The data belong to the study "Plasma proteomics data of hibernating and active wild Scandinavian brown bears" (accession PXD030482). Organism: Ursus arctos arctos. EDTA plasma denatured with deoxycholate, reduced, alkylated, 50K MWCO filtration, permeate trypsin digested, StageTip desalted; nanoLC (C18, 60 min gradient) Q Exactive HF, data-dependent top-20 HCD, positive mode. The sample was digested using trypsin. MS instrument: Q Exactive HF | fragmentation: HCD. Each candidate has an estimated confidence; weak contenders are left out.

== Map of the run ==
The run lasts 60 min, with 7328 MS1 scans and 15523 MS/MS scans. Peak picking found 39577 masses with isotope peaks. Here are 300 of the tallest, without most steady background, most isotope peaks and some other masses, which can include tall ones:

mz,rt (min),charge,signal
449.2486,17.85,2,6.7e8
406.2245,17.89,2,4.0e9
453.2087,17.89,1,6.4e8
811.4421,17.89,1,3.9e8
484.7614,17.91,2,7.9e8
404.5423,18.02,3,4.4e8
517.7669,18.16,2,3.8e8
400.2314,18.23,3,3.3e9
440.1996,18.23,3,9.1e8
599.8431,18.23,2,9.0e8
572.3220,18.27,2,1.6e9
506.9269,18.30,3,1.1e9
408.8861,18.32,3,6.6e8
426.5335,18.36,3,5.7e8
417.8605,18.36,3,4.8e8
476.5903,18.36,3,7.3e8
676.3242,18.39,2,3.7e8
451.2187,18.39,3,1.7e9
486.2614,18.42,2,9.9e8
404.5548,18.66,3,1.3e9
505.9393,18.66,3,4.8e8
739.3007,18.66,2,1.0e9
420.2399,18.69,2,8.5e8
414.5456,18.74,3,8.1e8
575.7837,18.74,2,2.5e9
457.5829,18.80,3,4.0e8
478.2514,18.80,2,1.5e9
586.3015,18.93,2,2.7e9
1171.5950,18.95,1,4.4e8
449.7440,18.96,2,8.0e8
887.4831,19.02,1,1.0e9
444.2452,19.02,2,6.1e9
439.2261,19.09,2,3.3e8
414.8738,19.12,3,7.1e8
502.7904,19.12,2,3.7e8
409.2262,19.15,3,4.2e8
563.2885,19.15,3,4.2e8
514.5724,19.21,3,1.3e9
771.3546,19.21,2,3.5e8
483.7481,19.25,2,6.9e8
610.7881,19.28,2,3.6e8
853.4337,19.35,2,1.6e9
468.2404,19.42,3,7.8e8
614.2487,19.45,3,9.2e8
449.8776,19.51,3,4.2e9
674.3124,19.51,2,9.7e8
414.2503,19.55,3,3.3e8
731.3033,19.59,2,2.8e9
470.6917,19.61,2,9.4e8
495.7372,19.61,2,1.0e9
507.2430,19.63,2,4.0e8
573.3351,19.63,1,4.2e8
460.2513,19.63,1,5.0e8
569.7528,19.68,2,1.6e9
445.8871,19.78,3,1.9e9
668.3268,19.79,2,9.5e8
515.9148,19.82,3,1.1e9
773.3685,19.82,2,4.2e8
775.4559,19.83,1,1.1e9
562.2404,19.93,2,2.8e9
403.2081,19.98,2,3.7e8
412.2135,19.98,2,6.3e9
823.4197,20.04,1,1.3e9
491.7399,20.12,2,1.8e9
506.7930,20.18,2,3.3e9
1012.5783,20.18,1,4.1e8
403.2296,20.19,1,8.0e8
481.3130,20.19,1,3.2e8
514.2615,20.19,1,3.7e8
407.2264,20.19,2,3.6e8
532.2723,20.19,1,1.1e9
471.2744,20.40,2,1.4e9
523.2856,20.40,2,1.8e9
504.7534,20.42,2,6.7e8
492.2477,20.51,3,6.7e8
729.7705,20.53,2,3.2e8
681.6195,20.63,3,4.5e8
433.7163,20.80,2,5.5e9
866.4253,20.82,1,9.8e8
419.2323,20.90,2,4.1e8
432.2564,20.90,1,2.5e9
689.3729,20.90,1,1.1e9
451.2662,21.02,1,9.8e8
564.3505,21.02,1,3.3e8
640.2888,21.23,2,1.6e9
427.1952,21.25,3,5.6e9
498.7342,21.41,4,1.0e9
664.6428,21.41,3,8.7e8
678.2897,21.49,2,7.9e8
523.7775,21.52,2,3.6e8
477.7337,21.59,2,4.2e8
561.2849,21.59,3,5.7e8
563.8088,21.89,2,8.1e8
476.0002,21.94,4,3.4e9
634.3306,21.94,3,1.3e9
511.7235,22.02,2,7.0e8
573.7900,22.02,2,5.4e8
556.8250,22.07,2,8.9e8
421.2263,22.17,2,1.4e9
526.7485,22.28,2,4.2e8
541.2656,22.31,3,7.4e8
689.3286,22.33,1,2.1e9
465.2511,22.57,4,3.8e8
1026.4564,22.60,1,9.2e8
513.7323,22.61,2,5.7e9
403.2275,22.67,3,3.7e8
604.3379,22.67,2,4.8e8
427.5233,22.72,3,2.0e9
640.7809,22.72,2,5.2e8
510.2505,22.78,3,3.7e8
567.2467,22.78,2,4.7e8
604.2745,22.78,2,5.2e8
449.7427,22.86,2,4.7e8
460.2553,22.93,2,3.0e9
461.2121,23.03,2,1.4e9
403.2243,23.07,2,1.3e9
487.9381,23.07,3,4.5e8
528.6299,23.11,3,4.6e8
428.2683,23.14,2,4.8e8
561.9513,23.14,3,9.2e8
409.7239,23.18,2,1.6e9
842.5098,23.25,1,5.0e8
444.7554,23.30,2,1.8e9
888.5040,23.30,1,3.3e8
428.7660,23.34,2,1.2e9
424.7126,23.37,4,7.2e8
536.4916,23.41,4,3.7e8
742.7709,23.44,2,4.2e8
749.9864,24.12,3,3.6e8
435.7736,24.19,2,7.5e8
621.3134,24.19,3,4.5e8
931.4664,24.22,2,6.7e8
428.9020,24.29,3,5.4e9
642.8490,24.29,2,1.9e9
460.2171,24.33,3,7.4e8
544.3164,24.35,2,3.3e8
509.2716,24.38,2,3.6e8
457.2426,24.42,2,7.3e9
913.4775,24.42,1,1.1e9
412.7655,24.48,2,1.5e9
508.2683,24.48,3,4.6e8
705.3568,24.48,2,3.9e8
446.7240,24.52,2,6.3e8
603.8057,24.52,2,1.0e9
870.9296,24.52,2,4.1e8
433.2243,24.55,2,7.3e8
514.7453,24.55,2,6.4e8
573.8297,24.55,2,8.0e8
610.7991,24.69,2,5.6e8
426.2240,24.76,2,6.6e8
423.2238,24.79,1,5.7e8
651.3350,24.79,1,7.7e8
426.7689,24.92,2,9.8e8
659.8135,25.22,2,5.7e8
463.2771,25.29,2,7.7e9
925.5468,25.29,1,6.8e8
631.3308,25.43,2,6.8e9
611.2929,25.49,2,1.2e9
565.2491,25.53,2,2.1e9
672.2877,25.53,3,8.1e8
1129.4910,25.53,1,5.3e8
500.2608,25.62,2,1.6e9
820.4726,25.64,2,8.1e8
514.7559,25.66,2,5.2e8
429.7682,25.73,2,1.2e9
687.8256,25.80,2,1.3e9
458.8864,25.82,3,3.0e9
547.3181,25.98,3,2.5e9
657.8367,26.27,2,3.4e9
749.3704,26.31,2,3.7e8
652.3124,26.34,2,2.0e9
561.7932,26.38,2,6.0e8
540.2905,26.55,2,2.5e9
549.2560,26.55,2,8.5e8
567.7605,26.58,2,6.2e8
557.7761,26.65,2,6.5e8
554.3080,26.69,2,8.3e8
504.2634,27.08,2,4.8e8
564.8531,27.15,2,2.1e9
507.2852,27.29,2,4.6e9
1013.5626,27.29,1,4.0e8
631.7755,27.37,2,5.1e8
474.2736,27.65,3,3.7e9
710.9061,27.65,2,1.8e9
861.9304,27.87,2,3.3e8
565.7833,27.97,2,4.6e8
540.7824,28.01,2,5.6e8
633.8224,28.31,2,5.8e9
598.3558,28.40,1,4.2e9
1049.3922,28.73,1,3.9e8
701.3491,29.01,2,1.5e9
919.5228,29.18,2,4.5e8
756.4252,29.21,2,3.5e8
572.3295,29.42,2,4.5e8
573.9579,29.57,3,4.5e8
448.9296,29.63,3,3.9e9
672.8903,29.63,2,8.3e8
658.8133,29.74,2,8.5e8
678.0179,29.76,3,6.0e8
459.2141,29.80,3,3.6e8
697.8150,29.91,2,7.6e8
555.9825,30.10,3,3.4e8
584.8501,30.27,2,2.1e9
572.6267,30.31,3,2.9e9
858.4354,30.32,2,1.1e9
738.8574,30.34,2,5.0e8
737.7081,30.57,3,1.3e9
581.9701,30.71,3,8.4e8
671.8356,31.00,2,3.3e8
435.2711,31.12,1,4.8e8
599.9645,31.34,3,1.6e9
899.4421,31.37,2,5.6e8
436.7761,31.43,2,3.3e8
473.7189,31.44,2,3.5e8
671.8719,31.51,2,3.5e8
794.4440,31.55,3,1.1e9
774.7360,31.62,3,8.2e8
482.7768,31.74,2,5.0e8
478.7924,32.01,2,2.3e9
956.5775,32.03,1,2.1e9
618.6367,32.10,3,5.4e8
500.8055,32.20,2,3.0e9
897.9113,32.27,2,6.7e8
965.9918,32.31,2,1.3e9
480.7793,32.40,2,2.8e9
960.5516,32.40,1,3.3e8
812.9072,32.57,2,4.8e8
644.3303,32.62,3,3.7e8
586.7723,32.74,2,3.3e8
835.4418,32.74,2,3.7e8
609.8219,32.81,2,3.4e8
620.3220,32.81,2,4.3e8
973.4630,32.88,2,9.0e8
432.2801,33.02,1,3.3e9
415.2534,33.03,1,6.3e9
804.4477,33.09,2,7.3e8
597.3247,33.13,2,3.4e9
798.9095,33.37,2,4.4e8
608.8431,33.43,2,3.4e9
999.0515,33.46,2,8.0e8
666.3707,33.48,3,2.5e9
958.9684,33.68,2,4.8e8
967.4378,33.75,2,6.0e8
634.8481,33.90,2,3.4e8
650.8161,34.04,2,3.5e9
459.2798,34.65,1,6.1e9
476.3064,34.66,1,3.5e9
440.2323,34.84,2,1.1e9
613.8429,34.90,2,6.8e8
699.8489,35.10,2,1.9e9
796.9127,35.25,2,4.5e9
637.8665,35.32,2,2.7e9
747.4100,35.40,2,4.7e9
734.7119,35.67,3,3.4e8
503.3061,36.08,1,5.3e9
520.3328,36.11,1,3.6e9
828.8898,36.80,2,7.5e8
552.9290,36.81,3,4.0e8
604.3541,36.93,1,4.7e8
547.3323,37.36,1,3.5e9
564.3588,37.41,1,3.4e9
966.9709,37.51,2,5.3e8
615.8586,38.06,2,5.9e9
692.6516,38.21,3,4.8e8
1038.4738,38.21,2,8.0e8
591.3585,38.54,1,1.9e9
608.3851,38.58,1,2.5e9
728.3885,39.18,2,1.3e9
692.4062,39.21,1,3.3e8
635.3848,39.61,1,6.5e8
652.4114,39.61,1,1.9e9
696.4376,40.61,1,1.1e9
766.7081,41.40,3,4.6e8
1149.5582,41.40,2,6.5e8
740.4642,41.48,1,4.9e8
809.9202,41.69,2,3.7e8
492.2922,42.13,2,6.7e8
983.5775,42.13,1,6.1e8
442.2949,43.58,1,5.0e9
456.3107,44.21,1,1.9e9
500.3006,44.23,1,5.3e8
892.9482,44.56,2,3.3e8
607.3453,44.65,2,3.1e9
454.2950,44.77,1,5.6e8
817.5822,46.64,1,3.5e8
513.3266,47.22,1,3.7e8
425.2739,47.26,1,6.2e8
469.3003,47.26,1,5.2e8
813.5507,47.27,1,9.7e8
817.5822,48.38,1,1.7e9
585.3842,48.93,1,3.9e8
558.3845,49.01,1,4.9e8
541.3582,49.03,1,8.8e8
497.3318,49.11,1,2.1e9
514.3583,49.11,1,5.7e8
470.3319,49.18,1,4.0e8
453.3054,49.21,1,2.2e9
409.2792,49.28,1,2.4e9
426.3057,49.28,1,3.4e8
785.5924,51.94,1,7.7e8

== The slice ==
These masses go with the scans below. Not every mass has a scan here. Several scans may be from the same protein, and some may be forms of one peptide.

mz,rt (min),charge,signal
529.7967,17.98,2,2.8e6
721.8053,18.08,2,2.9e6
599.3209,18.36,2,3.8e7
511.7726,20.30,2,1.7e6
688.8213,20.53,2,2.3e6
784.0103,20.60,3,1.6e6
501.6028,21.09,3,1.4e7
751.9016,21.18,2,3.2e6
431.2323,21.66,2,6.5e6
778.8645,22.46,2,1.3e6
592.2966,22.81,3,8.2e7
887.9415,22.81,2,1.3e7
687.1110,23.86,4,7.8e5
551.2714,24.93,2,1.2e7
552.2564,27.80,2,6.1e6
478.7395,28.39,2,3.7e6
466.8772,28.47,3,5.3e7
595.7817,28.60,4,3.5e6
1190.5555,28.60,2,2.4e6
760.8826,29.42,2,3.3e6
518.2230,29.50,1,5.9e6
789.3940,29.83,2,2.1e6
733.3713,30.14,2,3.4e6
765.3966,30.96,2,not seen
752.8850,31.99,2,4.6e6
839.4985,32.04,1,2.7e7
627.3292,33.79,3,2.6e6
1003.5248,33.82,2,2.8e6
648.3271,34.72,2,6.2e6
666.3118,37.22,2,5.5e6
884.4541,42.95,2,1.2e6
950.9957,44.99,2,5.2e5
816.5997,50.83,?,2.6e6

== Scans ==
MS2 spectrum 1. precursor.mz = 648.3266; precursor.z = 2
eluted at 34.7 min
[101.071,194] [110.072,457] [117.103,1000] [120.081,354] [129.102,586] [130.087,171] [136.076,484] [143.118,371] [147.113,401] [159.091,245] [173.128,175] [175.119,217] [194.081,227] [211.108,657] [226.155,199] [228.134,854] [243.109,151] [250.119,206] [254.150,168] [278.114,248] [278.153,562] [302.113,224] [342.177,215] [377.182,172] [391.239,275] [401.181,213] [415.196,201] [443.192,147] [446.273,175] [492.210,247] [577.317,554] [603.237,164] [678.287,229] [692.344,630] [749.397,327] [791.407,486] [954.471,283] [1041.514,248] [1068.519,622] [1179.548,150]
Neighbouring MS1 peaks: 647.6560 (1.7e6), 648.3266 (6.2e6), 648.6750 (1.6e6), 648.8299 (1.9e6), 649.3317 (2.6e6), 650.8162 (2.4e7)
Proposed sequence: VQNYVDWIMK
Posterior probability: 99%
From: Complement C1s subcomponent (C1S, A0A452SF74, Ursus americanus)
Annotation:
101.071 → imm(Q)
129.102 → y1-H2O
130.087 → y1-NH3
136.076 → imm(Y)
147.113 → y1
159.091 → imm(W)
211.108 → b2-NH3
228.134 → b2
243.109 → int(QN)
250.119 → int(NY-CO)
278.114 → int(NY)
278.153 → y2
302.113 → int(DW)
342.177 → b3
377.182 → int(NYV)
391.239 → y3
401.181 → int(VDW)
415.196 → int(DWI)
492.210 → int(NYVD)
577.317 → y4
692.344 → y5
791.407 → y6
954.471 → y7
1068.519 → y8
1179.548 → y9-NH3

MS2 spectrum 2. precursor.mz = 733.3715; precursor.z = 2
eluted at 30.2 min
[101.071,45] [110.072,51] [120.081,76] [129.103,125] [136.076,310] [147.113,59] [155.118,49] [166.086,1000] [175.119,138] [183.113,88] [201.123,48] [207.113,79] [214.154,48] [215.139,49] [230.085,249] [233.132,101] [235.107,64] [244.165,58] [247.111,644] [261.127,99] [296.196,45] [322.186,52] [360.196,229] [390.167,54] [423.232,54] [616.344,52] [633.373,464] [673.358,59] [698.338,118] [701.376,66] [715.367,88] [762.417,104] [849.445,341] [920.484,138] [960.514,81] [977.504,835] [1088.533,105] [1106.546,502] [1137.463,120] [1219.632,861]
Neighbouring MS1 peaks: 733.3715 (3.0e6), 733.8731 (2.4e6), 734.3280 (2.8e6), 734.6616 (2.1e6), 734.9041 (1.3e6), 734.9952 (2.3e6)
Proposed sequence: VM(ox)LEGASEPLTFR
Posterior probability: 99%
From: Corticosteroid-binding globulin (Serpina6, B2D1U1, Ursus arctos)
Annotation:
120.081 → imm(F)
175.119 → y1
183.113 → b2-CH4SO
215.139 → int(LT)
233.132 → int(M(ox)L-CO)
247.111 → b2
261.127 → int(M(ox)L)
296.196 → b3-CH4SO
322.186 → y2
360.196 → b3
390.167 → int(M(ox)LE)
423.232 → y3
616.344 → y5-NH3
633.373 → y5
701.376 → p-CH4SO++
762.417 → y6
849.445 → y7
920.484 → y8
977.504 → y9
1088.533 → y10-H2O
1106.546 → y10
1219.632 → y11

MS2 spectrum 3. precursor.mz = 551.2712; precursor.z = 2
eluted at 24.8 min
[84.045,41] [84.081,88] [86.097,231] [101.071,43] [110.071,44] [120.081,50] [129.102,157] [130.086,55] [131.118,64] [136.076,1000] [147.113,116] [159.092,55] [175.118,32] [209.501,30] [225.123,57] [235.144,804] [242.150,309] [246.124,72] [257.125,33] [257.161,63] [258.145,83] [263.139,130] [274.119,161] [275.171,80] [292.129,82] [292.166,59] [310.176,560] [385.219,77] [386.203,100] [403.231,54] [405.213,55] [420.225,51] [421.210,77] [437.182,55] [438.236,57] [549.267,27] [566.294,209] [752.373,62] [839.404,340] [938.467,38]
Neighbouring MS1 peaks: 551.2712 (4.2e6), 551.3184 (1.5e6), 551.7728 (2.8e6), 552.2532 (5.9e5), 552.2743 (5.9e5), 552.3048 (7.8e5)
Proposed sequence: YVSWYQQK
Posterior probability: 99%
From: Ig-like domain-containing protein (A0A452U3T6, Ursus maritimus)
Annotation:
84.045 → imm(Q-NH3)
84.081 → imm(K-NH3)
101.071 → imm(Q)
129.102 → y1-H2O
130.086 → y1-NH3
136.076 → imm(Y)
147.113 → y1
159.092 → imm(W)
235.144 → a2
246.124 → int(SW-CO)
257.125 → int(QQ)
257.161 → y2-H2O
258.145 → y2-NH3
263.139 → b2
274.119 → int(SW)
275.171 → y2
292.129 → int(YQ)
385.219 → y3-H2O
386.203 → y3-NH3
403.231 → y3
437.182 → int(SWY)
549.267 → y4-NH3
566.294 → y4
752.373 → y5
839.404 → y6
938.467 → y7

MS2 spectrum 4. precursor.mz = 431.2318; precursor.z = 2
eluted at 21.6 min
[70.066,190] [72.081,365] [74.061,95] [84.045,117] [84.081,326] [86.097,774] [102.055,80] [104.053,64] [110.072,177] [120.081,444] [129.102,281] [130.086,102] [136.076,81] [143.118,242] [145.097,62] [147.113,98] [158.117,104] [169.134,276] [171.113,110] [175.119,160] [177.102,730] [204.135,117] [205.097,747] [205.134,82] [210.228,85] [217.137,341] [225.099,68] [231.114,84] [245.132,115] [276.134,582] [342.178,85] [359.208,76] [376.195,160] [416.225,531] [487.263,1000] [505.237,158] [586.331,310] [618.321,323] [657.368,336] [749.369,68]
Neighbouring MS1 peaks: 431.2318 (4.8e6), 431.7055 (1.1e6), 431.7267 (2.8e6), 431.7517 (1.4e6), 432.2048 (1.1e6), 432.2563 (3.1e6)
Proposed sequence: GFAVAGPSR
Posterior probability: 99%
From: Complement component C6 (C6, A0A452RW31, Ursus americanus)
Annotation:
70.066 → imm(P)
72.081 → imm(V)
120.081 → imm(F)
143.118 → int(AV-CO)
171.113 → int(AV)
175.119 → y1
177.102 → a2
205.097 → b2
276.134 → b3
342.178 → y3-NH3
359.208 → y3
416.225 → y4
487.263 → y5
586.331 → y6
657.368 → y7

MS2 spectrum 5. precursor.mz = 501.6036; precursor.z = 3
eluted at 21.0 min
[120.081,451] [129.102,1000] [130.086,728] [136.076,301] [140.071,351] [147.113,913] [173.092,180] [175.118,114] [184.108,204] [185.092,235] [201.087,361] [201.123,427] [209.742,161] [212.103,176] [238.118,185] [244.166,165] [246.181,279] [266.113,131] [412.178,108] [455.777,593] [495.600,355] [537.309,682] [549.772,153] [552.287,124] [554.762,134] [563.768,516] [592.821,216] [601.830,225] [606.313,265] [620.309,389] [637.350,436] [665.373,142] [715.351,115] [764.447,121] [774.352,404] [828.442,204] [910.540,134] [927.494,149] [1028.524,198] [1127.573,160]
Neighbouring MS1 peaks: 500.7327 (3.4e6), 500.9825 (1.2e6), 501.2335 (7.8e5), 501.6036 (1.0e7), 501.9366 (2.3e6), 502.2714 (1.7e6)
Proposed sequence: QTAEYPRPNSLVK
Posterior probability: 99%
From: Uncharacterized protein LOC103666572 (LOC103666572, A0A384CEH5, Ursus maritimus)
Annotation:
129.102 → y1-H2O
130.086 → y1-NH3
136.076 → imm(Y)
147.113 → y1
173.092 → int(TA)
201.087 → int(AE)
201.123 → int(SL)
212.103 → b2-H2O
246.181 → y2
412.178 → b4-H2O
455.777 → y8++
495.600 → p-H2O+++
537.309 → y9++
552.287 → int(PRPNS)
563.768 → b10-H2O++
592.821 → y10-H2O++
601.830 → y10++
620.309 → b11-H2O++
637.350 → y11++
665.373 → int(PRPNSL)
910.540 → y8

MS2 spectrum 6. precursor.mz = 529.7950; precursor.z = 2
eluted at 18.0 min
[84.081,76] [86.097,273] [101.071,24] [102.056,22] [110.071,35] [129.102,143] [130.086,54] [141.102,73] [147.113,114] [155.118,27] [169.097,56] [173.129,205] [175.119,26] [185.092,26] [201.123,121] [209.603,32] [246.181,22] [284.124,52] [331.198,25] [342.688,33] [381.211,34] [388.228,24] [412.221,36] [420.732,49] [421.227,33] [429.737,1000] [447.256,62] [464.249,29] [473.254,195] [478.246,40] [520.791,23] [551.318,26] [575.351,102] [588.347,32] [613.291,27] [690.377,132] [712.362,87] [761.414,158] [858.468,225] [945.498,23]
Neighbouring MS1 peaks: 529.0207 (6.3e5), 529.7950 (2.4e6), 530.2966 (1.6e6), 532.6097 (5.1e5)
Proposed sequence: LSPADKSNVK
Posterior probability: 99%
From: Hemoglobin subunit alpha (HBA, P68235, Ursus maritimus) (or a close relative)
Annotation:
84.081 → imm(K-NH3)
86.097 → imm(L/I)
129.102 → y1-H2O
130.086 → y1-NH3
141.102 → int(PA-CO)
147.113 → y1
169.097 → int(PA)
173.129 → a2
185.092 → int(SP)
201.123 → b2
246.181 → y2
284.124 → int(PAD)
381.211 → y7++
412.221 → int(PADK)
420.732 → y8-H2O++
421.227 → y8-NH3++
429.737 → y8++
447.256 → y4
464.249 → y9-H2O++
473.254 → y9++
520.791 → p-H2O++
575.351 → y5
613.291 → int(PADKSN)
690.377 → y6
761.414 → y7
858.468 → y8
945.498 → y9

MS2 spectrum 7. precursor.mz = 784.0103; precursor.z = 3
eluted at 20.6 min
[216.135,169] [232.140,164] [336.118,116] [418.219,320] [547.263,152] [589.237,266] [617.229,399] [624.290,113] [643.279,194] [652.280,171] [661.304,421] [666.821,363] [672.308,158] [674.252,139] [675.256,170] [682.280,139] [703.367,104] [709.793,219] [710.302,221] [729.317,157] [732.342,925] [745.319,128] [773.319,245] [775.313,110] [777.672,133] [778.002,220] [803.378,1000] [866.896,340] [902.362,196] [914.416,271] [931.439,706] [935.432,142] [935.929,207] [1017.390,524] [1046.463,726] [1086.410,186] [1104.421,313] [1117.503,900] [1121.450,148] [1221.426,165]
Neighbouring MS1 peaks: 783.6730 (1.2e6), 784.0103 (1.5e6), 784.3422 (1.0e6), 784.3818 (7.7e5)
Proposed sequence: YGDSGHGVEDSKADQAANEWGR isolated at M+1
Posterior probability: 99%
From: Serum amyloid A protein (LOC103659450, A0A384BRG5, Ursus maritimus)
Annotation:
216.135 → int(SK)
232.140 → y2
336.118 → b3
418.219 → y3
547.263 → y4
589.237 → a6
617.229 → b6
643.279 → b13-H2O++
652.280 → b13++
661.304 → y5
666.821 → y12++
674.252 → b7
675.256 → b7 isotope
709.793 → b14++
729.317 → y21+++
732.342 → y6
773.319 → b8
777.672 → p-H2O+++
778.002 → p-NH3+++
803.378 → y7
866.896 → y16++
902.362 → b9
914.416 → y8-NH3
931.439 → y8
935.432 → y17++
935.929 → y17++ isotope
1017.390 → b10
1046.463 → y9
1086.410 → b11-H2O
1104.421 → b11
1117.503 → y10

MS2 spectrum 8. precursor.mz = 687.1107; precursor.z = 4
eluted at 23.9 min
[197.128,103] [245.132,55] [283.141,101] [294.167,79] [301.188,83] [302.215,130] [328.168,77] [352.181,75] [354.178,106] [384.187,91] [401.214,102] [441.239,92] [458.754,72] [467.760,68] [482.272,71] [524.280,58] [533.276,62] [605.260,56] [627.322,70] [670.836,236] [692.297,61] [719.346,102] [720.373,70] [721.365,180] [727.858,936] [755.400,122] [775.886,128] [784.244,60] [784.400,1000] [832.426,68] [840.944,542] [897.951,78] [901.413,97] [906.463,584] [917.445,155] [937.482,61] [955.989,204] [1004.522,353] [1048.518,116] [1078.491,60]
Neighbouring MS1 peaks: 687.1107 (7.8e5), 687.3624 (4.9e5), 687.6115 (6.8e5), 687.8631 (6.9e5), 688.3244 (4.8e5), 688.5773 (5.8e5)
Proposed sequence: QQKPGQAPVMIINSNNNRPSGIPER
Posterior probability: 90%
From: Ig-like domain-containing protein (A0A452U3T6, Ursus maritimus)
Annotation:
197.128 → int(PV)
245.132 → int(MI)
283.141 → int(PGQ)
328.168 → int(PVM)
354.178 → int(PGQA)
384.187 → y3-NH3
401.214 → y3
458.754 → b9-H2O++
467.760 → b9++
482.272 → b4
533.276 → b10++
627.322 → y11++
670.836 → y12++
719.346 → y13-NH3++
720.373 → b7-H2O
721.365 → b7-NH3
727.858 → y13++
755.400 → y7
775.886 → y14-NH3++
784.400 → y14++
832.426 → y15-NH3++
840.944 → y15++
897.951 → y16-NH3++
906.463 → y16++
955.989 → y17++
1004.522 → y18++
1048.518 → b10-NH3

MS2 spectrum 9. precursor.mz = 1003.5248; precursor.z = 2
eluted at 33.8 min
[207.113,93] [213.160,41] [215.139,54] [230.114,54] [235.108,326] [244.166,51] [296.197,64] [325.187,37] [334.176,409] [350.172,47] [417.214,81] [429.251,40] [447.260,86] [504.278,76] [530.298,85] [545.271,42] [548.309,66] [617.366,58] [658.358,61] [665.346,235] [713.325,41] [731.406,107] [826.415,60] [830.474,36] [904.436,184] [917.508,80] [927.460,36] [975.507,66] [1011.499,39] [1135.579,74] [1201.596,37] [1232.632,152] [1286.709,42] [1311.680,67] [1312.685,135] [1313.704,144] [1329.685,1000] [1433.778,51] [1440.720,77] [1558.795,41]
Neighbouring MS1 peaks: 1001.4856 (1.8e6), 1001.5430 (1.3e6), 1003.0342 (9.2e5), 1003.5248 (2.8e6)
Proposed sequence: NPSQKTINKYWTPQTAK isolated at M+1
Posterior probability: 10%
Other possibilities: GPSHSRASLVIPPC(cam)QRSR isolated at M+1 (confidence 10%); NPSQKTIN(deam)KYWTPQTAK (confidence 5%)
From: EF-hand calcium-binding domain-containing protein 7 (EFCAB7, A0A452RNR0, Ursus americanus), if the peptide is right
Annotation, assuming the first:
429.251 → y4-H2O
447.260 → y4
1558.795 → b13

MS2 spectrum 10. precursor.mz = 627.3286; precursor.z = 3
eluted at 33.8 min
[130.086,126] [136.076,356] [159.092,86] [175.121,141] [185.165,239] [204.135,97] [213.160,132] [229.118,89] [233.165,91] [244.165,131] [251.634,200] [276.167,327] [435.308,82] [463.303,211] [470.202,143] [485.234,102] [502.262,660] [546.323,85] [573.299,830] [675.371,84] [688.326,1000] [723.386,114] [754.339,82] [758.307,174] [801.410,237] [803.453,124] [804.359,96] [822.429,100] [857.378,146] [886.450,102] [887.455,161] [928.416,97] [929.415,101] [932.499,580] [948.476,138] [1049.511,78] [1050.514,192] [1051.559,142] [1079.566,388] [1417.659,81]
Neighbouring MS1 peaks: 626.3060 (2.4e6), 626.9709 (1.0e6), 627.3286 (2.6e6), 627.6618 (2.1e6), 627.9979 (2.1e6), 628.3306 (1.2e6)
Proposed sequence: VIIHPGWEFLDAPETR
Posterior probability: 99%
From: Complement C1s subcomponent (C1S, A0A452SF74, Ursus americanus)
Annotation:
159.092 → imm(W)
175.121 → y1
185.165 → a2
213.160 → b2
229.118 → int(LD)
251.634 → y4++
276.167 → y2
435.308 → a4
463.303 → b4
470.202 → int(PGWE)
485.234 → y4-NH3
502.262 → y4
573.299 → y5
688.326 → y6
801.410 → y7
803.453 → b7
932.499 → b8
948.476 → y8
1079.566 → b9

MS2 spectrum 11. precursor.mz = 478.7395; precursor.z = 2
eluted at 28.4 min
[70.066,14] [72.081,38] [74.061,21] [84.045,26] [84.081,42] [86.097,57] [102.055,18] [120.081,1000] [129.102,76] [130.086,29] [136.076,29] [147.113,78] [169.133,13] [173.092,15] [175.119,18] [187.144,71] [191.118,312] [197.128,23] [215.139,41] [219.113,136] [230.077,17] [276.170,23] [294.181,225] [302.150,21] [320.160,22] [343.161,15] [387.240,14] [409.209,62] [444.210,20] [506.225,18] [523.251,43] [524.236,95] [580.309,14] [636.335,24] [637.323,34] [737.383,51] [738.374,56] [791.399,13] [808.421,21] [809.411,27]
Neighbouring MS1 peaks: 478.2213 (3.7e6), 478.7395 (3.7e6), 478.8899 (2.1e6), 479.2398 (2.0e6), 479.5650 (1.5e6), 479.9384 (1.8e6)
Proposed sequence: FATLN(deam)DFK
Posterior probability: 95%
From: Beta-2-glycoprotein 1 (APOH, A0A452RRK4, Ursus americanus)
Annotation:
74.061 → imm(T)
84.081 → imm(K-NH3)
86.097 → imm(L/I)
120.081 → imm(F)
129.102 → y1-H2O
130.086 → y1-NH3
147.113 → y1
173.092 → int(AT)
187.144 → int(TL-CO)
191.118 → a2
197.128 → int(TL-H2O)
215.139 → int(TL)
219.113 → b2
276.170 → y2-H2O
294.181 → y2
302.150 → b3-H2O
320.160 → b3
409.209 → y3
506.225 → y4-H2O
524.236 → y4
637.323 → y5
738.374 → y6
791.399 → y7-H2O
809.411 → y7

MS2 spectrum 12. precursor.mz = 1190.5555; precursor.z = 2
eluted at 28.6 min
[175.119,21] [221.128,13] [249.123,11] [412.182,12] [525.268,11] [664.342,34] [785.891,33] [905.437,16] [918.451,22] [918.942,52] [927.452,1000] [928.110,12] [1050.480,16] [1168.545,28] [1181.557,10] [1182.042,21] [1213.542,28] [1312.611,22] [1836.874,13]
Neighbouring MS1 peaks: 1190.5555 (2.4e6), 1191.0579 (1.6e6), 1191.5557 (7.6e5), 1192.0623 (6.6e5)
Proposed sequence: TFYDPGEQIVYSC(cam)RPGYTAR
Posterior probability: 90%
From: Beta-2-glycoprotein 1 (APOH, A0A452RRK4, Ursus americanus)
Annotation:
175.119 → y1
221.128 → a2
249.123 → b2
412.182 → b3
525.268 → int(PGEQI)
664.342 → y6
785.891 → y13++
918.451 → y16-H2O++
918.942 → y16-NH3++
927.452 → y16++
1050.480 → y9-NH3
1181.557 → p-H2O++
1182.042 → p-NH3++
1213.542 → y10-NH3
1312.611 → y11-NH3
1836.874 → y16-NH3

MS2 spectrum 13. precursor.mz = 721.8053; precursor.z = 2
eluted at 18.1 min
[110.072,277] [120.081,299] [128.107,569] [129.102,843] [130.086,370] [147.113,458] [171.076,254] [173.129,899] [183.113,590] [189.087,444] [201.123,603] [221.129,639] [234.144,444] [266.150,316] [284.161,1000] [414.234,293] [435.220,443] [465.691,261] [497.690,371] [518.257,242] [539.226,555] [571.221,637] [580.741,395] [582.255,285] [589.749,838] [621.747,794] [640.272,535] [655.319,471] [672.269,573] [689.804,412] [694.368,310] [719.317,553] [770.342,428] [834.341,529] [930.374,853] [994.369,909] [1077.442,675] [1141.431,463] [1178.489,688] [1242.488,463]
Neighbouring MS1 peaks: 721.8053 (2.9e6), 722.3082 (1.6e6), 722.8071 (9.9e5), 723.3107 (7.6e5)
Proposed sequence: VTTFC(cam)DHM(ox)SNSK
Posterior probability: 99%
From: Uncharacterized protein LOC103666572 (LOC103666572, A0A384CEH5, Ursus maritimus)
Annotation:
110.072 → imm(H)
120.081 → imm(F)
129.102 → y1-H2O
130.086 → y1-NH3
147.113 → y1
173.129 → a2
183.113 → b2-H2O
201.123 → b2
234.144 → y2
284.161 → b3-H2O
435.220 → y4
465.691 → y8-CH4SO++
497.690 → y8++
518.257 → y5-CH4SO
539.226 → y9-CH4SO++
571.221 → y9++
582.255 → y5
589.749 → y10-CH4SO++
621.747 → y10++
640.272 → y11-CH4SO++
655.319 → y6-CH4SO
672.269 → y11++
689.804 → p-CH4SO++
719.317 → y6
770.342 → y7-CH4SO
834.341 → y7
930.374 → y8-CH4SO
994.369 → y8
1077.442 → y9-CH4SO
1141.431 → y9
1178.489 → y10-CH4SO
1242.488 → y10

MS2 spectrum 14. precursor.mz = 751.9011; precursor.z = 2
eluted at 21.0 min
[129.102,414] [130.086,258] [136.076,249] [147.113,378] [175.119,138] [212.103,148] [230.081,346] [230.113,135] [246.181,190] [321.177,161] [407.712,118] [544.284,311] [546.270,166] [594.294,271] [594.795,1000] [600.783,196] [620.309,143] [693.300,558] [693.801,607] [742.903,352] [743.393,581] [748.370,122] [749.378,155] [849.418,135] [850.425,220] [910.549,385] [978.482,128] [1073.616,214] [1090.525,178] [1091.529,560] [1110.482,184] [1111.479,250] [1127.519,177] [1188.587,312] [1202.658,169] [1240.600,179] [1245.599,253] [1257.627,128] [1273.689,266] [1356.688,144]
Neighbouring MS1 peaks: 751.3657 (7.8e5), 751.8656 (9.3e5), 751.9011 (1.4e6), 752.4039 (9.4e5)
The same neutral mass as scan 5, at another charge and at about the same time. Recurring here: that scan's y1, y2 and y8.
Proposed sequence: QTAEYPRPNSLVK
Posterior probability: 99%
From: Uncharacterized protein LOC103666572 (LOC103666572, A0A384CEH5, Ursus maritimus)
Annotation:
129.102 → y1-H2O
130.086 → y1-NH3
136.076 → imm(Y)
147.113 → y1
212.103 → b2-H2O
230.113 → b2
246.181 → y2
546.270 → int(EYPR)
620.309 → b11-H2O++
742.903 → p-H2O++
743.393 → p-NH3++
910.549 → y8
1073.616 → y9
1127.519 → b10-NH3
1202.658 → y10
1240.600 → b11-NH3
1257.627 → b11
1273.689 → y11
1356.688 → b12

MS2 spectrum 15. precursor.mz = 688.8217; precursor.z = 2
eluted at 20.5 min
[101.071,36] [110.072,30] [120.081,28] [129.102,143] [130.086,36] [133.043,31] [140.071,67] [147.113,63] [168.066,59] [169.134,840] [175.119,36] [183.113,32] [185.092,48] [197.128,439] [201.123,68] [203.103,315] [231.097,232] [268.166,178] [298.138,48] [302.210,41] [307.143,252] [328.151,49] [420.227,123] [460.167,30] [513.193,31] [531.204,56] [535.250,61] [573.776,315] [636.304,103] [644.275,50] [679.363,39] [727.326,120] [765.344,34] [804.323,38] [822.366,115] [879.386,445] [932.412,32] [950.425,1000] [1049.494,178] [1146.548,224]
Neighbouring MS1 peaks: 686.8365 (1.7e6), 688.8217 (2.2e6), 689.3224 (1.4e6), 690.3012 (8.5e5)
Proposed sequence: TEPVAGGETDIC(cam)K
Posterior probability: 99%
From: Collagen alpha-3(VI) chain (COL6A3, A0A452R4B2, Ursus americanus)
Annotation:
129.102 → y1-H2O
130.086 → y1-NH3
133.043 → imm(C(cam))
147.113 → y1
169.134 → int(PV-CO)
197.128 → int(PV)
203.103 → a2
231.097 → b2
268.166 → int(PVA)
307.143 → y2
328.151 → b3
420.227 → y3
535.250 → y4
573.776 → y11++
636.304 → y5
765.344 → y6
822.366 → y7
879.386 → y8
932.412 → y9-H2O
950.425 → y9
1049.494 → y10
1146.548 → y11

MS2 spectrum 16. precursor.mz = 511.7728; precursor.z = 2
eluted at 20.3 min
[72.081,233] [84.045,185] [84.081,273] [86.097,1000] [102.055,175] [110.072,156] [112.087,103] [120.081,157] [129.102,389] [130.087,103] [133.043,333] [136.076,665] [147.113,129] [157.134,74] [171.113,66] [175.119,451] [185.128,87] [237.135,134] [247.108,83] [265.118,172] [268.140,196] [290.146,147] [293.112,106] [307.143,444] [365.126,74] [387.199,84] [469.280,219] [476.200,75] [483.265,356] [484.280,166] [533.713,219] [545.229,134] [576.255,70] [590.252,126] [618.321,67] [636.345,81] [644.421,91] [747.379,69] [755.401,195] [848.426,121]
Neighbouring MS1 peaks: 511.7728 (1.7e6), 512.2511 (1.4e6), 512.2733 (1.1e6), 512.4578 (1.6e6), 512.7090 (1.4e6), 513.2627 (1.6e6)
Proposed sequence: no confident match

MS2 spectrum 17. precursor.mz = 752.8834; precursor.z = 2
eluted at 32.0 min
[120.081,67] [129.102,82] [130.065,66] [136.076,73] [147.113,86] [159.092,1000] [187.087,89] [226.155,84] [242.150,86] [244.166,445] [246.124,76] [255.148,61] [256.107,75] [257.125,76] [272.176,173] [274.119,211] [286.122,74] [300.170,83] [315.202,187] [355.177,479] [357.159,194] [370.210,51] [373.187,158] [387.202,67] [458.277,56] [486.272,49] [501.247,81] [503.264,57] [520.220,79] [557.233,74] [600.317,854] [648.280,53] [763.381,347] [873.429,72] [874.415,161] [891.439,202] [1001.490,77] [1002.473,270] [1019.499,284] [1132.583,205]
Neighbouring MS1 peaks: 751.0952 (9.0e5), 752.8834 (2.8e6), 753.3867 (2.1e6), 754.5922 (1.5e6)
Proposed sequence: VSWLQQYPGMAPK
Posterior probability: 75%
Annotation:
129.102 → y1-H2O
136.076 → imm(Y)
147.113 → y1
159.092 → imm(W)
226.155 → y2-H2O
242.150 → int(LQ)
244.166 → y2
246.124 → int(SW-CO)
256.107 → int(SW-H2O)
257.125 → int(QQ)
272.176 → int(WL-CO)
274.119 → int(SW)
286.122 → int(PGM)
300.170 → int(WL)
315.202 → y3
355.177 → b3-H2O
357.159 → int(PGMA)
370.210 → int(LQQ)
373.187 → b3
387.202 → int(SWL)
458.277 → a4
486.272 → b4
503.264 → y5
600.317 → y6
763.381 → y7
874.415 → y8-NH3
891.439 → y8
1002.473 → y9-NH3
1019.499 → y9
1132.583 → y10

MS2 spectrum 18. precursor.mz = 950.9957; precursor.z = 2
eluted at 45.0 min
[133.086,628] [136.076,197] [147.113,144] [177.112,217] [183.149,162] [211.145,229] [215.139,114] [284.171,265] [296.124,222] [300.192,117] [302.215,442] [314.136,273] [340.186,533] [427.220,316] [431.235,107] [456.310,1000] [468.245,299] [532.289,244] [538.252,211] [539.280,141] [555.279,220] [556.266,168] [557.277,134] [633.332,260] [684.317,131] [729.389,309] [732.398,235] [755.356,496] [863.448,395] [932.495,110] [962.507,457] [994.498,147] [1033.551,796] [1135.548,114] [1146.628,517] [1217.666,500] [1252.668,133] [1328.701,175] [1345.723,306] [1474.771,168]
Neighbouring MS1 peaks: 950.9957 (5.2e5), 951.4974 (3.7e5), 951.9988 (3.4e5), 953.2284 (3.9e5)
Proposed sequence: (ac)-SSPLEQALAVMVTTFHK
Posterior probability: 99%
From: Protein S100 (S100A2, A0A452QG95, Ursus americanus)
Annotation:
147.113 → y1
183.149 → int(PL-CO)
211.145 → int(PL)
284.171 → y2
296.124 → b3-H2O
314.136 → b3
340.186 → int(PLE)
427.220 → b4
431.235 → y3
468.245 → int(PLEQ)
532.289 → y4
538.252 → b5-H2O
539.280 → int(PLEQA)
556.266 → b5
633.332 → y5
684.317 → b6
729.389 → y13-NH3++
732.398 → y6
755.356 → b7
863.448 → y7
962.507 → y8
1033.551 → y9
1146.628 → y10
1217.666 → y11
1328.701 → y12-NH3
1345.723 → y12
1474.771 → y13

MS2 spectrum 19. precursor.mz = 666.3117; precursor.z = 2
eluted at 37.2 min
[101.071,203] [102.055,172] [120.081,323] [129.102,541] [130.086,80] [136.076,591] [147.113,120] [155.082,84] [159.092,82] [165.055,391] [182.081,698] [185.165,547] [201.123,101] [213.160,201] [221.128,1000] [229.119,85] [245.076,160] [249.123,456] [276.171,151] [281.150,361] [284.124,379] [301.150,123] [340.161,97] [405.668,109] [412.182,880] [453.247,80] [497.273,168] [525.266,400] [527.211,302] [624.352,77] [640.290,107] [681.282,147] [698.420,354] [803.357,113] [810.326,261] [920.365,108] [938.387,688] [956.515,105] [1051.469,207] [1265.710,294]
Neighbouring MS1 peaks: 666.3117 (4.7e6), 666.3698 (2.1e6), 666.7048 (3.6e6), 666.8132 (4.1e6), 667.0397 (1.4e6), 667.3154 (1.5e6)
Proposed sequence: TFYDPGEQIVY
Posterior probability: 99%
From: Beta-2-glycoprotein 1 (APOH, A0A452RRK4, Ursus americanus)
Annotation:
101.071 → imm(Q)
102.055 → imm(E)
120.081 → imm(F)
136.076 → imm(Y)
155.082 → int(PG)
182.081 → y1
185.165 → int(IV-CO)
213.160 → int(IV)
221.128 → a2
249.123 → b2
281.150 → y2
284.124 → int(PGE)
412.182 → b3
525.266 → int(PGEQI)
527.211 → b4
681.282 → b6
810.326 → b7
920.365 → b8-H2O
938.387 → b8
1051.469 → b9

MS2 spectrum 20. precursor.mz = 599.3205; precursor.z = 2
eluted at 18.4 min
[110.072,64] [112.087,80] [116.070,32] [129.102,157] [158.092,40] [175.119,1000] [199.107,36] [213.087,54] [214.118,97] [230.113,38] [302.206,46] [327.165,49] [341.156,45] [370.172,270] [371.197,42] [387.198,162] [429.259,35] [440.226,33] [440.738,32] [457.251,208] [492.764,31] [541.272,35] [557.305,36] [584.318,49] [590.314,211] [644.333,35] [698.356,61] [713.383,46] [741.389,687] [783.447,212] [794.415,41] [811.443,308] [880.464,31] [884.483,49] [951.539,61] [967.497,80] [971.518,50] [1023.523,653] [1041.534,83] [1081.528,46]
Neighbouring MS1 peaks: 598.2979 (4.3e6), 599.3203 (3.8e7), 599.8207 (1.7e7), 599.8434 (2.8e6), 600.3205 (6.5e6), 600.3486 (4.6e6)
Proposed sequence: VNSRPSGIPDR
Posterior probability: 75%
Annotation:
112.087 → imm(R-NH3)
158.092 → y1-NH3
175.119 → y1
213.087 → int(PD)
214.118 → b2
370.172 → y3-NH3
371.197 → y7++
387.198 → y3
429.259 → a4
440.226 → b4-NH3
440.738 → y8-NH3++
457.251 → b4
492.764 → y9++
541.272 → y10-NH3++
557.305 → y5
590.314 → p-H2O++
644.333 → y6
698.356 → b7
741.389 → y7
783.447 → a8
794.415 → b8-NH3
811.443 → b8
880.464 → y8-NH3
967.497 → y9-NH3
1023.523 → b10
1081.528 → y10-NH3

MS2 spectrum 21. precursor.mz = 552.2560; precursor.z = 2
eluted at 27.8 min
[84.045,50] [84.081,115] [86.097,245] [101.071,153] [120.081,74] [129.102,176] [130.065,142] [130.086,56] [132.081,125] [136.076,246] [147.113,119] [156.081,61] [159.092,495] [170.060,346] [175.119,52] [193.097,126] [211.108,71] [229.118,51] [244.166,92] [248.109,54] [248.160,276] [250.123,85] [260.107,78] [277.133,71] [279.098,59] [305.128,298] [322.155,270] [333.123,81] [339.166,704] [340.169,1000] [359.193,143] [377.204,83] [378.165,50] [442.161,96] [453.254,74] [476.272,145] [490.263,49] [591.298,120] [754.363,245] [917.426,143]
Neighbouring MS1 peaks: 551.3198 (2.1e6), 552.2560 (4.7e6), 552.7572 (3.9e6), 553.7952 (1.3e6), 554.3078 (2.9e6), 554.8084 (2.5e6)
Proposed sequence: WYYDVETK
Posterior probability: 99%
From: Collagen alpha-3(VI) chain (COL6A3, A0A452R4B2, Ursus americanus)
Annotation:
84.045 → imm(E-H2O)
84.081 → imm(K-NH3)
129.102 → y1-H2O
130.086 → y1-NH3
136.076 → imm(Y)
147.113 → y1
159.092 → imm(W)
248.160 → y2
322.155 → a2
359.193 → y3-H2O
377.204 → y3
378.165 → int(YDV)
442.161 → int(YYD)
476.272 → y4
591.298 → y5
754.363 → y6
917.426 → y7

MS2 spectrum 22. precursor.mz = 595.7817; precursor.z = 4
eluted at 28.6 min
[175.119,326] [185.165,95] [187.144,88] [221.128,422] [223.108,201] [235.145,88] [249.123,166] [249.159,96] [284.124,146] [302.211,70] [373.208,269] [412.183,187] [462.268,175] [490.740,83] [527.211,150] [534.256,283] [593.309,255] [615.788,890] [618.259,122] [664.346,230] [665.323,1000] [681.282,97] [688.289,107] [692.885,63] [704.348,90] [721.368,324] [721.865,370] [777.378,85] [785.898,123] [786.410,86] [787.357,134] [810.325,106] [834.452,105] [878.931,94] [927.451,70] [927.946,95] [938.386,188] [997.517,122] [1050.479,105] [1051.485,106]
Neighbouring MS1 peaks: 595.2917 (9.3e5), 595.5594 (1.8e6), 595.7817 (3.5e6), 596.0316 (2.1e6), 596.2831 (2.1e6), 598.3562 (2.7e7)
The same neutral mass as scan 12, in a different charge state and at about the same time. Recurring here: that scan's b2, b3, y1, y6, y13++ and y16++.
Proposed sequence: TFYDPGEQIVYSC(cam)RPGYTAR
Posterior probability: 99%
From: Beta-2-glycoprotein 1 (APOH, A0A452RRK4, Ursus americanus)
Annotation:
175.119 → y1
221.128 → a2
249.123 → b2
284.124 → int(PGE)
412.183 → b3
490.740 → y8++
527.211 → b4
534.256 → y9++
615.788 → y10++
664.346 → y6
665.323 → y11++
681.282 → b6
721.865 → y12++
777.378 → y13-NH3++
785.898 → y13++
810.325 → b7
878.931 → y15++
927.451 → y16++
927.946 → y16++ isotope
938.386 → b8
1050.479 → y9-NH3
1051.485 → b9

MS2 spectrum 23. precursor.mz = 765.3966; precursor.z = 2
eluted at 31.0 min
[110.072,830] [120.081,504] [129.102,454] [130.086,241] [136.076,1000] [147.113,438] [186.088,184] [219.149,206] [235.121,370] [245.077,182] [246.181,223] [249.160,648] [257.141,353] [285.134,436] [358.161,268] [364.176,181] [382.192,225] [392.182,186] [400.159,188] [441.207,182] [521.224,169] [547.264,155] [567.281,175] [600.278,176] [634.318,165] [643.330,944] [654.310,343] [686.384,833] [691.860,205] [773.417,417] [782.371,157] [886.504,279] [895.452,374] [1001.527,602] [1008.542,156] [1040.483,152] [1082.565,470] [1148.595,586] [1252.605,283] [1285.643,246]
Proposed sequence: FPHFDLSPGSAQVK
Posterior probability: 90%
From: Hemoglobin subunit alpha (HBA, P68235, Ursus maritimus) (or a close relative)
Annotation:
110.072 → imm(H)
120.081 → imm(F)
129.102 → y1-H2O
130.086 → y1-NH3
147.113 → y1
235.121 → int(PH)
246.181 → y2
257.141 → int(HF-CO)
285.134 → int(HF)
364.176 → b3-H2O
382.192 → b3
400.159 → int(HFD)
441.207 → int(PGSAQ)
643.330 → y12++
686.384 → y7
691.860 → y13++
773.417 → y8
886.504 → y9
1001.527 → y10
1148.595 → y11
1285.643 → y12

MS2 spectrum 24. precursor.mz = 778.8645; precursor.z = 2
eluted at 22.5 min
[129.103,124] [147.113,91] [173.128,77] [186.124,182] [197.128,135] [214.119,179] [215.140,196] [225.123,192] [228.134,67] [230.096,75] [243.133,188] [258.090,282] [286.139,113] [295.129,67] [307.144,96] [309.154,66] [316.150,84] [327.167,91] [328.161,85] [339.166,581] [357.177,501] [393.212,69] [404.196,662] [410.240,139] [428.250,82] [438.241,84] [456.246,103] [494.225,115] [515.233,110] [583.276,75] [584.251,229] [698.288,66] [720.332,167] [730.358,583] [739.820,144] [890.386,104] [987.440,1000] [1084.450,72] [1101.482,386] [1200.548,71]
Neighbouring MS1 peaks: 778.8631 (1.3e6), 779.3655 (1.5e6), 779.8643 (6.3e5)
Proposed sequence: ELNVNPC(cam)PTQPC(cam)K
Posterior probability: 99%
From: NPC intracellular cholesterol transporter 2 (NPC2, A0A452QCC3, Ursus americanus)
Annotation:
129.103 → y1-H2O
147.113 → y1
186.124 → int(NV-CO)
214.119 → int(NV)
215.140 → a2
225.123 → b2-H2O
228.134 → int(LN)
230.096 → int(PC(cam)-CO)
243.133 → b2
258.090 → int(PC(cam))
307.144 → y2
309.154 → int(PTQ-H2O)
327.167 → int(PTQ)
328.161 → int(NVN)
339.166 → b3-H2O
357.177 → b3
404.196 → y3
428.250 → a4
456.246 → b4
494.225 → y8++
515.233 → y4-NH3
584.251 → int(PC(cam)PTQ)
730.358 → y6
890.386 → y7
987.440 → y8
1084.450 → y9-NH3
1101.482 → y9
1200.548 → y10

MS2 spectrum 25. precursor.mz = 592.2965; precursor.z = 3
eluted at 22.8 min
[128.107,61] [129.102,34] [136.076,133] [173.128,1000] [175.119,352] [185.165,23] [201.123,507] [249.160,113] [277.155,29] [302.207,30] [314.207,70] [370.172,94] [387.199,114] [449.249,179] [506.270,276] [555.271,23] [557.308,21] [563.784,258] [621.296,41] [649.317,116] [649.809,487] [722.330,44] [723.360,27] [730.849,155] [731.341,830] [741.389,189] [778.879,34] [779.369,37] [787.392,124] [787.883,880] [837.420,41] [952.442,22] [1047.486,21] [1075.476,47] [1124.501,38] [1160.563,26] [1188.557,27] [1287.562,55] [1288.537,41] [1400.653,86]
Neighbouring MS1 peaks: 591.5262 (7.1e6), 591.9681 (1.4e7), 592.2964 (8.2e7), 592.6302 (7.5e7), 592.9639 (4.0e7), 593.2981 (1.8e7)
Proposed sequence: TVIYGDNDRPSGIPDR
Posterior probability: 99%
From: Ig-like domain-containing protein (A0A452TR62, Ursus maritimus)
Annotation:
136.076 → imm(Y)
173.128 → a2
175.119 → y1
201.123 → b2
249.160 → int(IY-CO)
277.155 → int(IY)
314.207 → b3
370.172 → y3-NH3
387.199 → y3
449.249 → y8++
555.271 → y10-NH3++
557.308 → y5
563.784 → y10++
621.296 → y11++
649.317 → b6
649.809 → y12++
722.330 → y13-H2O++
731.341 → y13++
741.389 → y7
778.879 → y14-H2O++
779.369 → y14-NH3++
787.883 → y14++
837.420 → y15++

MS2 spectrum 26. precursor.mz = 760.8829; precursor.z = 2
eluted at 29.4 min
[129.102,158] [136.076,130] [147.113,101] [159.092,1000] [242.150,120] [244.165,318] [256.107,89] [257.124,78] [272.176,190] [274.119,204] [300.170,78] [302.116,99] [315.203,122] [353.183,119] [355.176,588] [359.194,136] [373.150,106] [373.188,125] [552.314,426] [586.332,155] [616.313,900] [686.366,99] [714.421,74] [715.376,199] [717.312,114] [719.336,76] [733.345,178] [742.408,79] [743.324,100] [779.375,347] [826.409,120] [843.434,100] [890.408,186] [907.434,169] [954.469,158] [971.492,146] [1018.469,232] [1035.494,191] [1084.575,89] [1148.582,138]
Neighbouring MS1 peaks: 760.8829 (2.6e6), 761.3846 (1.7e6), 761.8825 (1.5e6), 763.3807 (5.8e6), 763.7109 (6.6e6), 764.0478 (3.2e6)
Proposed sequence: VSWLQQYP(ox)GMAPK
Posterior probability: 55%
Other possibilities: VSWLQQYPGM(ox)APK (confidence 20%)
Annotation, assuming the first:
129.102 → y1-H2O
136.076 → imm(Y)
147.113 → y1
159.092 → imm(W)
242.150 → int(LQ)
244.165 → y2
256.107 → int(SW-H2O)
257.124 → int(QQ)
272.176 → int(WL-CO)
274.119 → int(SW)
300.170 → int(WL)
302.116 → int(P(ox)GM)
315.203 → y3
355.176 → b3-H2O
373.188 → b3
616.313 → y6
779.375 → y7
890.408 → y8-NH3
907.434 → y8
1018.469 → y9-NH3
1035.494 → y9
1148.582 → y10

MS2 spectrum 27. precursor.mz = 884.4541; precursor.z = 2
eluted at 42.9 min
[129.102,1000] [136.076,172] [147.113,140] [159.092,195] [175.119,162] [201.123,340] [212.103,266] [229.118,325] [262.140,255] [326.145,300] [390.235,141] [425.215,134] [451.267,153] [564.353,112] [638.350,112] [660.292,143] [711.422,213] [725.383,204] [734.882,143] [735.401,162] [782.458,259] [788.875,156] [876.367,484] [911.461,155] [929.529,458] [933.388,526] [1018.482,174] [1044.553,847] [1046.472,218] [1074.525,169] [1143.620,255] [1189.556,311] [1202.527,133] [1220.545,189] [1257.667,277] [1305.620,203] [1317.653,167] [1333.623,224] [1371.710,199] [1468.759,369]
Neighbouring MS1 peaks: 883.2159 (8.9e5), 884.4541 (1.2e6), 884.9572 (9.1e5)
Proposed sequence: DLAPNNVDFAFILYR
Posterior probability: 99%
From: Corticosteroid-binding globulin (Serpina6, B2D1U1, Ursus arctos)
Annotation:
136.076 → imm(Y)
175.119 → y1
201.123 → a2
212.103 → int(PN)
229.118 → b2
326.145 → int(PNN)
425.215 → int(PNNV)
451.267 → y3
564.353 → y4
711.422 → y5
734.882 → y12++
782.458 → y6
929.529 → y7
1044.553 → y8
1143.620 → y9
1257.667 → y10
1317.653 → b12
1371.710 → y11
1468.759 → y12

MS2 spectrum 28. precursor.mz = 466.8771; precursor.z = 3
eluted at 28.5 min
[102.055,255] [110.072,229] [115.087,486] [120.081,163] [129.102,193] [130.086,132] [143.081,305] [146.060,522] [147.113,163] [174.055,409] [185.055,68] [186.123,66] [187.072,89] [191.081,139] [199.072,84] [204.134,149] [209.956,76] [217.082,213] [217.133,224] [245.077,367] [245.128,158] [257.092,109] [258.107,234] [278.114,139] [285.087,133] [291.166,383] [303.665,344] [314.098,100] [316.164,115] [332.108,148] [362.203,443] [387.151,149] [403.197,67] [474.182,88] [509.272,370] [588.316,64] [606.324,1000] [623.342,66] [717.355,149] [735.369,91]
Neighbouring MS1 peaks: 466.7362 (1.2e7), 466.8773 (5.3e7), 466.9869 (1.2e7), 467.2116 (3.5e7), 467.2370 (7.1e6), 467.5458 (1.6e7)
Proposed sequence: unassigned

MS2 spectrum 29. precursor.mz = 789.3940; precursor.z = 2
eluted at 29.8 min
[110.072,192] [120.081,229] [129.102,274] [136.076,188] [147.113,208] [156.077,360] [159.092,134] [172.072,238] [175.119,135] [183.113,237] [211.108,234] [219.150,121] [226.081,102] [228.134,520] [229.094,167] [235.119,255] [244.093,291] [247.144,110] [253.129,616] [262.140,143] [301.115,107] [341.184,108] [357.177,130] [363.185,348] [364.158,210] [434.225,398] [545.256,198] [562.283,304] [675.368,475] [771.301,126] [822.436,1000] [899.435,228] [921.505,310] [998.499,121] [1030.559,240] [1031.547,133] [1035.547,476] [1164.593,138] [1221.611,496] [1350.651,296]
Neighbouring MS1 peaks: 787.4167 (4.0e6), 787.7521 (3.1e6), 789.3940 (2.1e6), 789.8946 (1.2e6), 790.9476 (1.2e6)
Proposed sequence: LNEGENVFLQATDK
Posterior probability: 99%
From: Uncharacterized protein LOC103666572 (LOC103666572, A0A384CEH5, Ursus maritimus)
Annotation:
120.081 → imm(F)
129.102 → y1-H2O
147.113 → y1
211.108 → b2-NH3
219.150 → int(VF-CO)
226.081 → int(NE-H2O)
228.134 → b2
244.093 → int(NE)
247.144 → int(VF)
262.140 → y2
301.115 → int(NEG)
357.177 → b3
363.185 → y3
434.225 → y4
545.256 → y5-NH3
562.283 → y5
675.368 → y6
822.436 → y7
921.505 → y8
998.499 → b9-H2O
1035.547 → y9
1164.593 → y10
1221.611 → y11
1350.651 → y12

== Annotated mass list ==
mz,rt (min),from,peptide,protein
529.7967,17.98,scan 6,LSPADKSNVK,HBA (or a close relative)
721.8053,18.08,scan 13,VTTFC(cam)DHM(ox)SNSK,Uncharacterized protein LOC103666572 (A0A384CEH5)
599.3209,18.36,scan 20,VNSRPSGIPDR (uncertain),-
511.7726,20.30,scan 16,no label,-
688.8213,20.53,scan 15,TEPVAGGETDIC(cam)K,COL6A3
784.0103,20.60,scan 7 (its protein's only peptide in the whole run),YGDSGHGVEDSKADQAANEWGR isolated at M+1,Serum amyloid A protein (A0A384BRG5) (rests on one peptide)
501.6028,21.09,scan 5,QTAEYPRPNSLVK,Uncharacterized protein LOC103666572 (A0A384CEH5)
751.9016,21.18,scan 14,QTAEYPRPNSLVK,Uncharacterized protein LOC103666572 (A0A384CEH5)
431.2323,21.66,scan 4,GFAVAGPSR,Complement component C6 (A0A452RW31)
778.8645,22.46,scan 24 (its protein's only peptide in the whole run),ELNVNPC(cam)PTQPC(cam)K,NPC2 (rests on one peptide)
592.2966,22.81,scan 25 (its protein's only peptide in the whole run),TVIYGDNDRPSGIPDR,Ig-like domain-containing protein (A0A452TR62) (rests on one peptide)
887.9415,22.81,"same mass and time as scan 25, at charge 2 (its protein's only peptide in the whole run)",TVIYGDNDRPSGIPDR,Ig-like domain-containing protein (A0A452TR62) (rests on one peptide)
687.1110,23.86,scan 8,QQKPGQAPVMIINSNNNRPSGIPER,Ig-like domain-containing protein (A0A452U3T6)
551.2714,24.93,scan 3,YVSWYQQK,Ig-like domain-containing protein (A0A452U3T6)
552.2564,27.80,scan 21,WYYDVETK,COL6A3
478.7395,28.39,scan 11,FATLN(deam)DFK,APOH
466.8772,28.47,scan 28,no label,-
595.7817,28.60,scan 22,TFYDPGEQIVYSC(cam)RPGYTAR,APOH
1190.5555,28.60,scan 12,TFYDPGEQIVYSC(cam)RPGYTAR,APOH
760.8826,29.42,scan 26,VSWLQQYP(ox)GMAPK (uncertain),-
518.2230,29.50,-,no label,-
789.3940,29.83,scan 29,LNEGENVFLQATDK,Uncharacterized protein LOC103666572 (A0A384CEH5)
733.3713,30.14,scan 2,VM(ox)LEGASEPLTFR,Serpina6
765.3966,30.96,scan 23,FPHFDLSPGSAQVK,HBA (or a close relative)
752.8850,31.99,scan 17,VSWLQQYPGMAPK (uncertain),-
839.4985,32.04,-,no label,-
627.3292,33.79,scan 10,VIIHPGWEFLDAPETR,C1S
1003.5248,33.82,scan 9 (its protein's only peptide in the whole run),NPSQKTINKYWTPQTAK isolated at M+1 (only a guess),"EFCAB7, if the peptide is right (rests on one peptide)"
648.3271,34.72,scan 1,VQNYVDWIMK,C1S
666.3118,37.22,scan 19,TFYDPGEQIVY,APOH
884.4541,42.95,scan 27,DLAPNNVDFAFILYR,Serpina6
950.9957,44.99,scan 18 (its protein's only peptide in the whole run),(ac)-SSPLEQALAVMVTTFHK,S100A2 (rests on one peptide)
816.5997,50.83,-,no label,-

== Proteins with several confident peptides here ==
- Scans 1 and 10: 2 peptides of Complement C1s subcomponent (C1S, A0A452SF74, Ursus americanus). These scans cover residues 514-529 and 675-684 of its 695 residues.
- Scans 2 and 27: 2 peptides of Corticosteroid-binding globulin (Serpina6, B2D1U1, Ursus arctos). These scans cover residues 37-51 and 366-378 of its 405 residues.
- Scans 3 and 8: 2 peptides of Ig-like domain-containing protein (A0A452U3T6, Ursus maritimus). These scans cover residues 50-79 of its 117 residues.
- Scans 5, 13, 14 and 29: 3 peptides of Uncharacterized protein LOC103666572 (LOC103666572, A0A384CEH5, Ursus maritimus). These scans cover residues 422-434, 484-495 and 755-768 of its 792 residues.
- Scans 6 and 23: 2 peptides of Hemoglobin subunit alpha (HBA, P68235, Ursus maritimus). These scans cover residues 3-12 and 44-57 of its 142 residues.
- Scans 11, 12, 19 and 22: 3 peptides of Beta-2-glycoprotein 1 (APOH, A0A452RRK4, Ursus americanus). These scans cover residues 39-58 and 150-157 of its 345 residues.
- Scans 15 and 21: 2 peptides of Collagen alpha-3(VI) chain (COL6A3, A0A452R4B2, Ursus americanus). These scans cover residues 3080-3092 and 3107-3114 of its 3145 residues.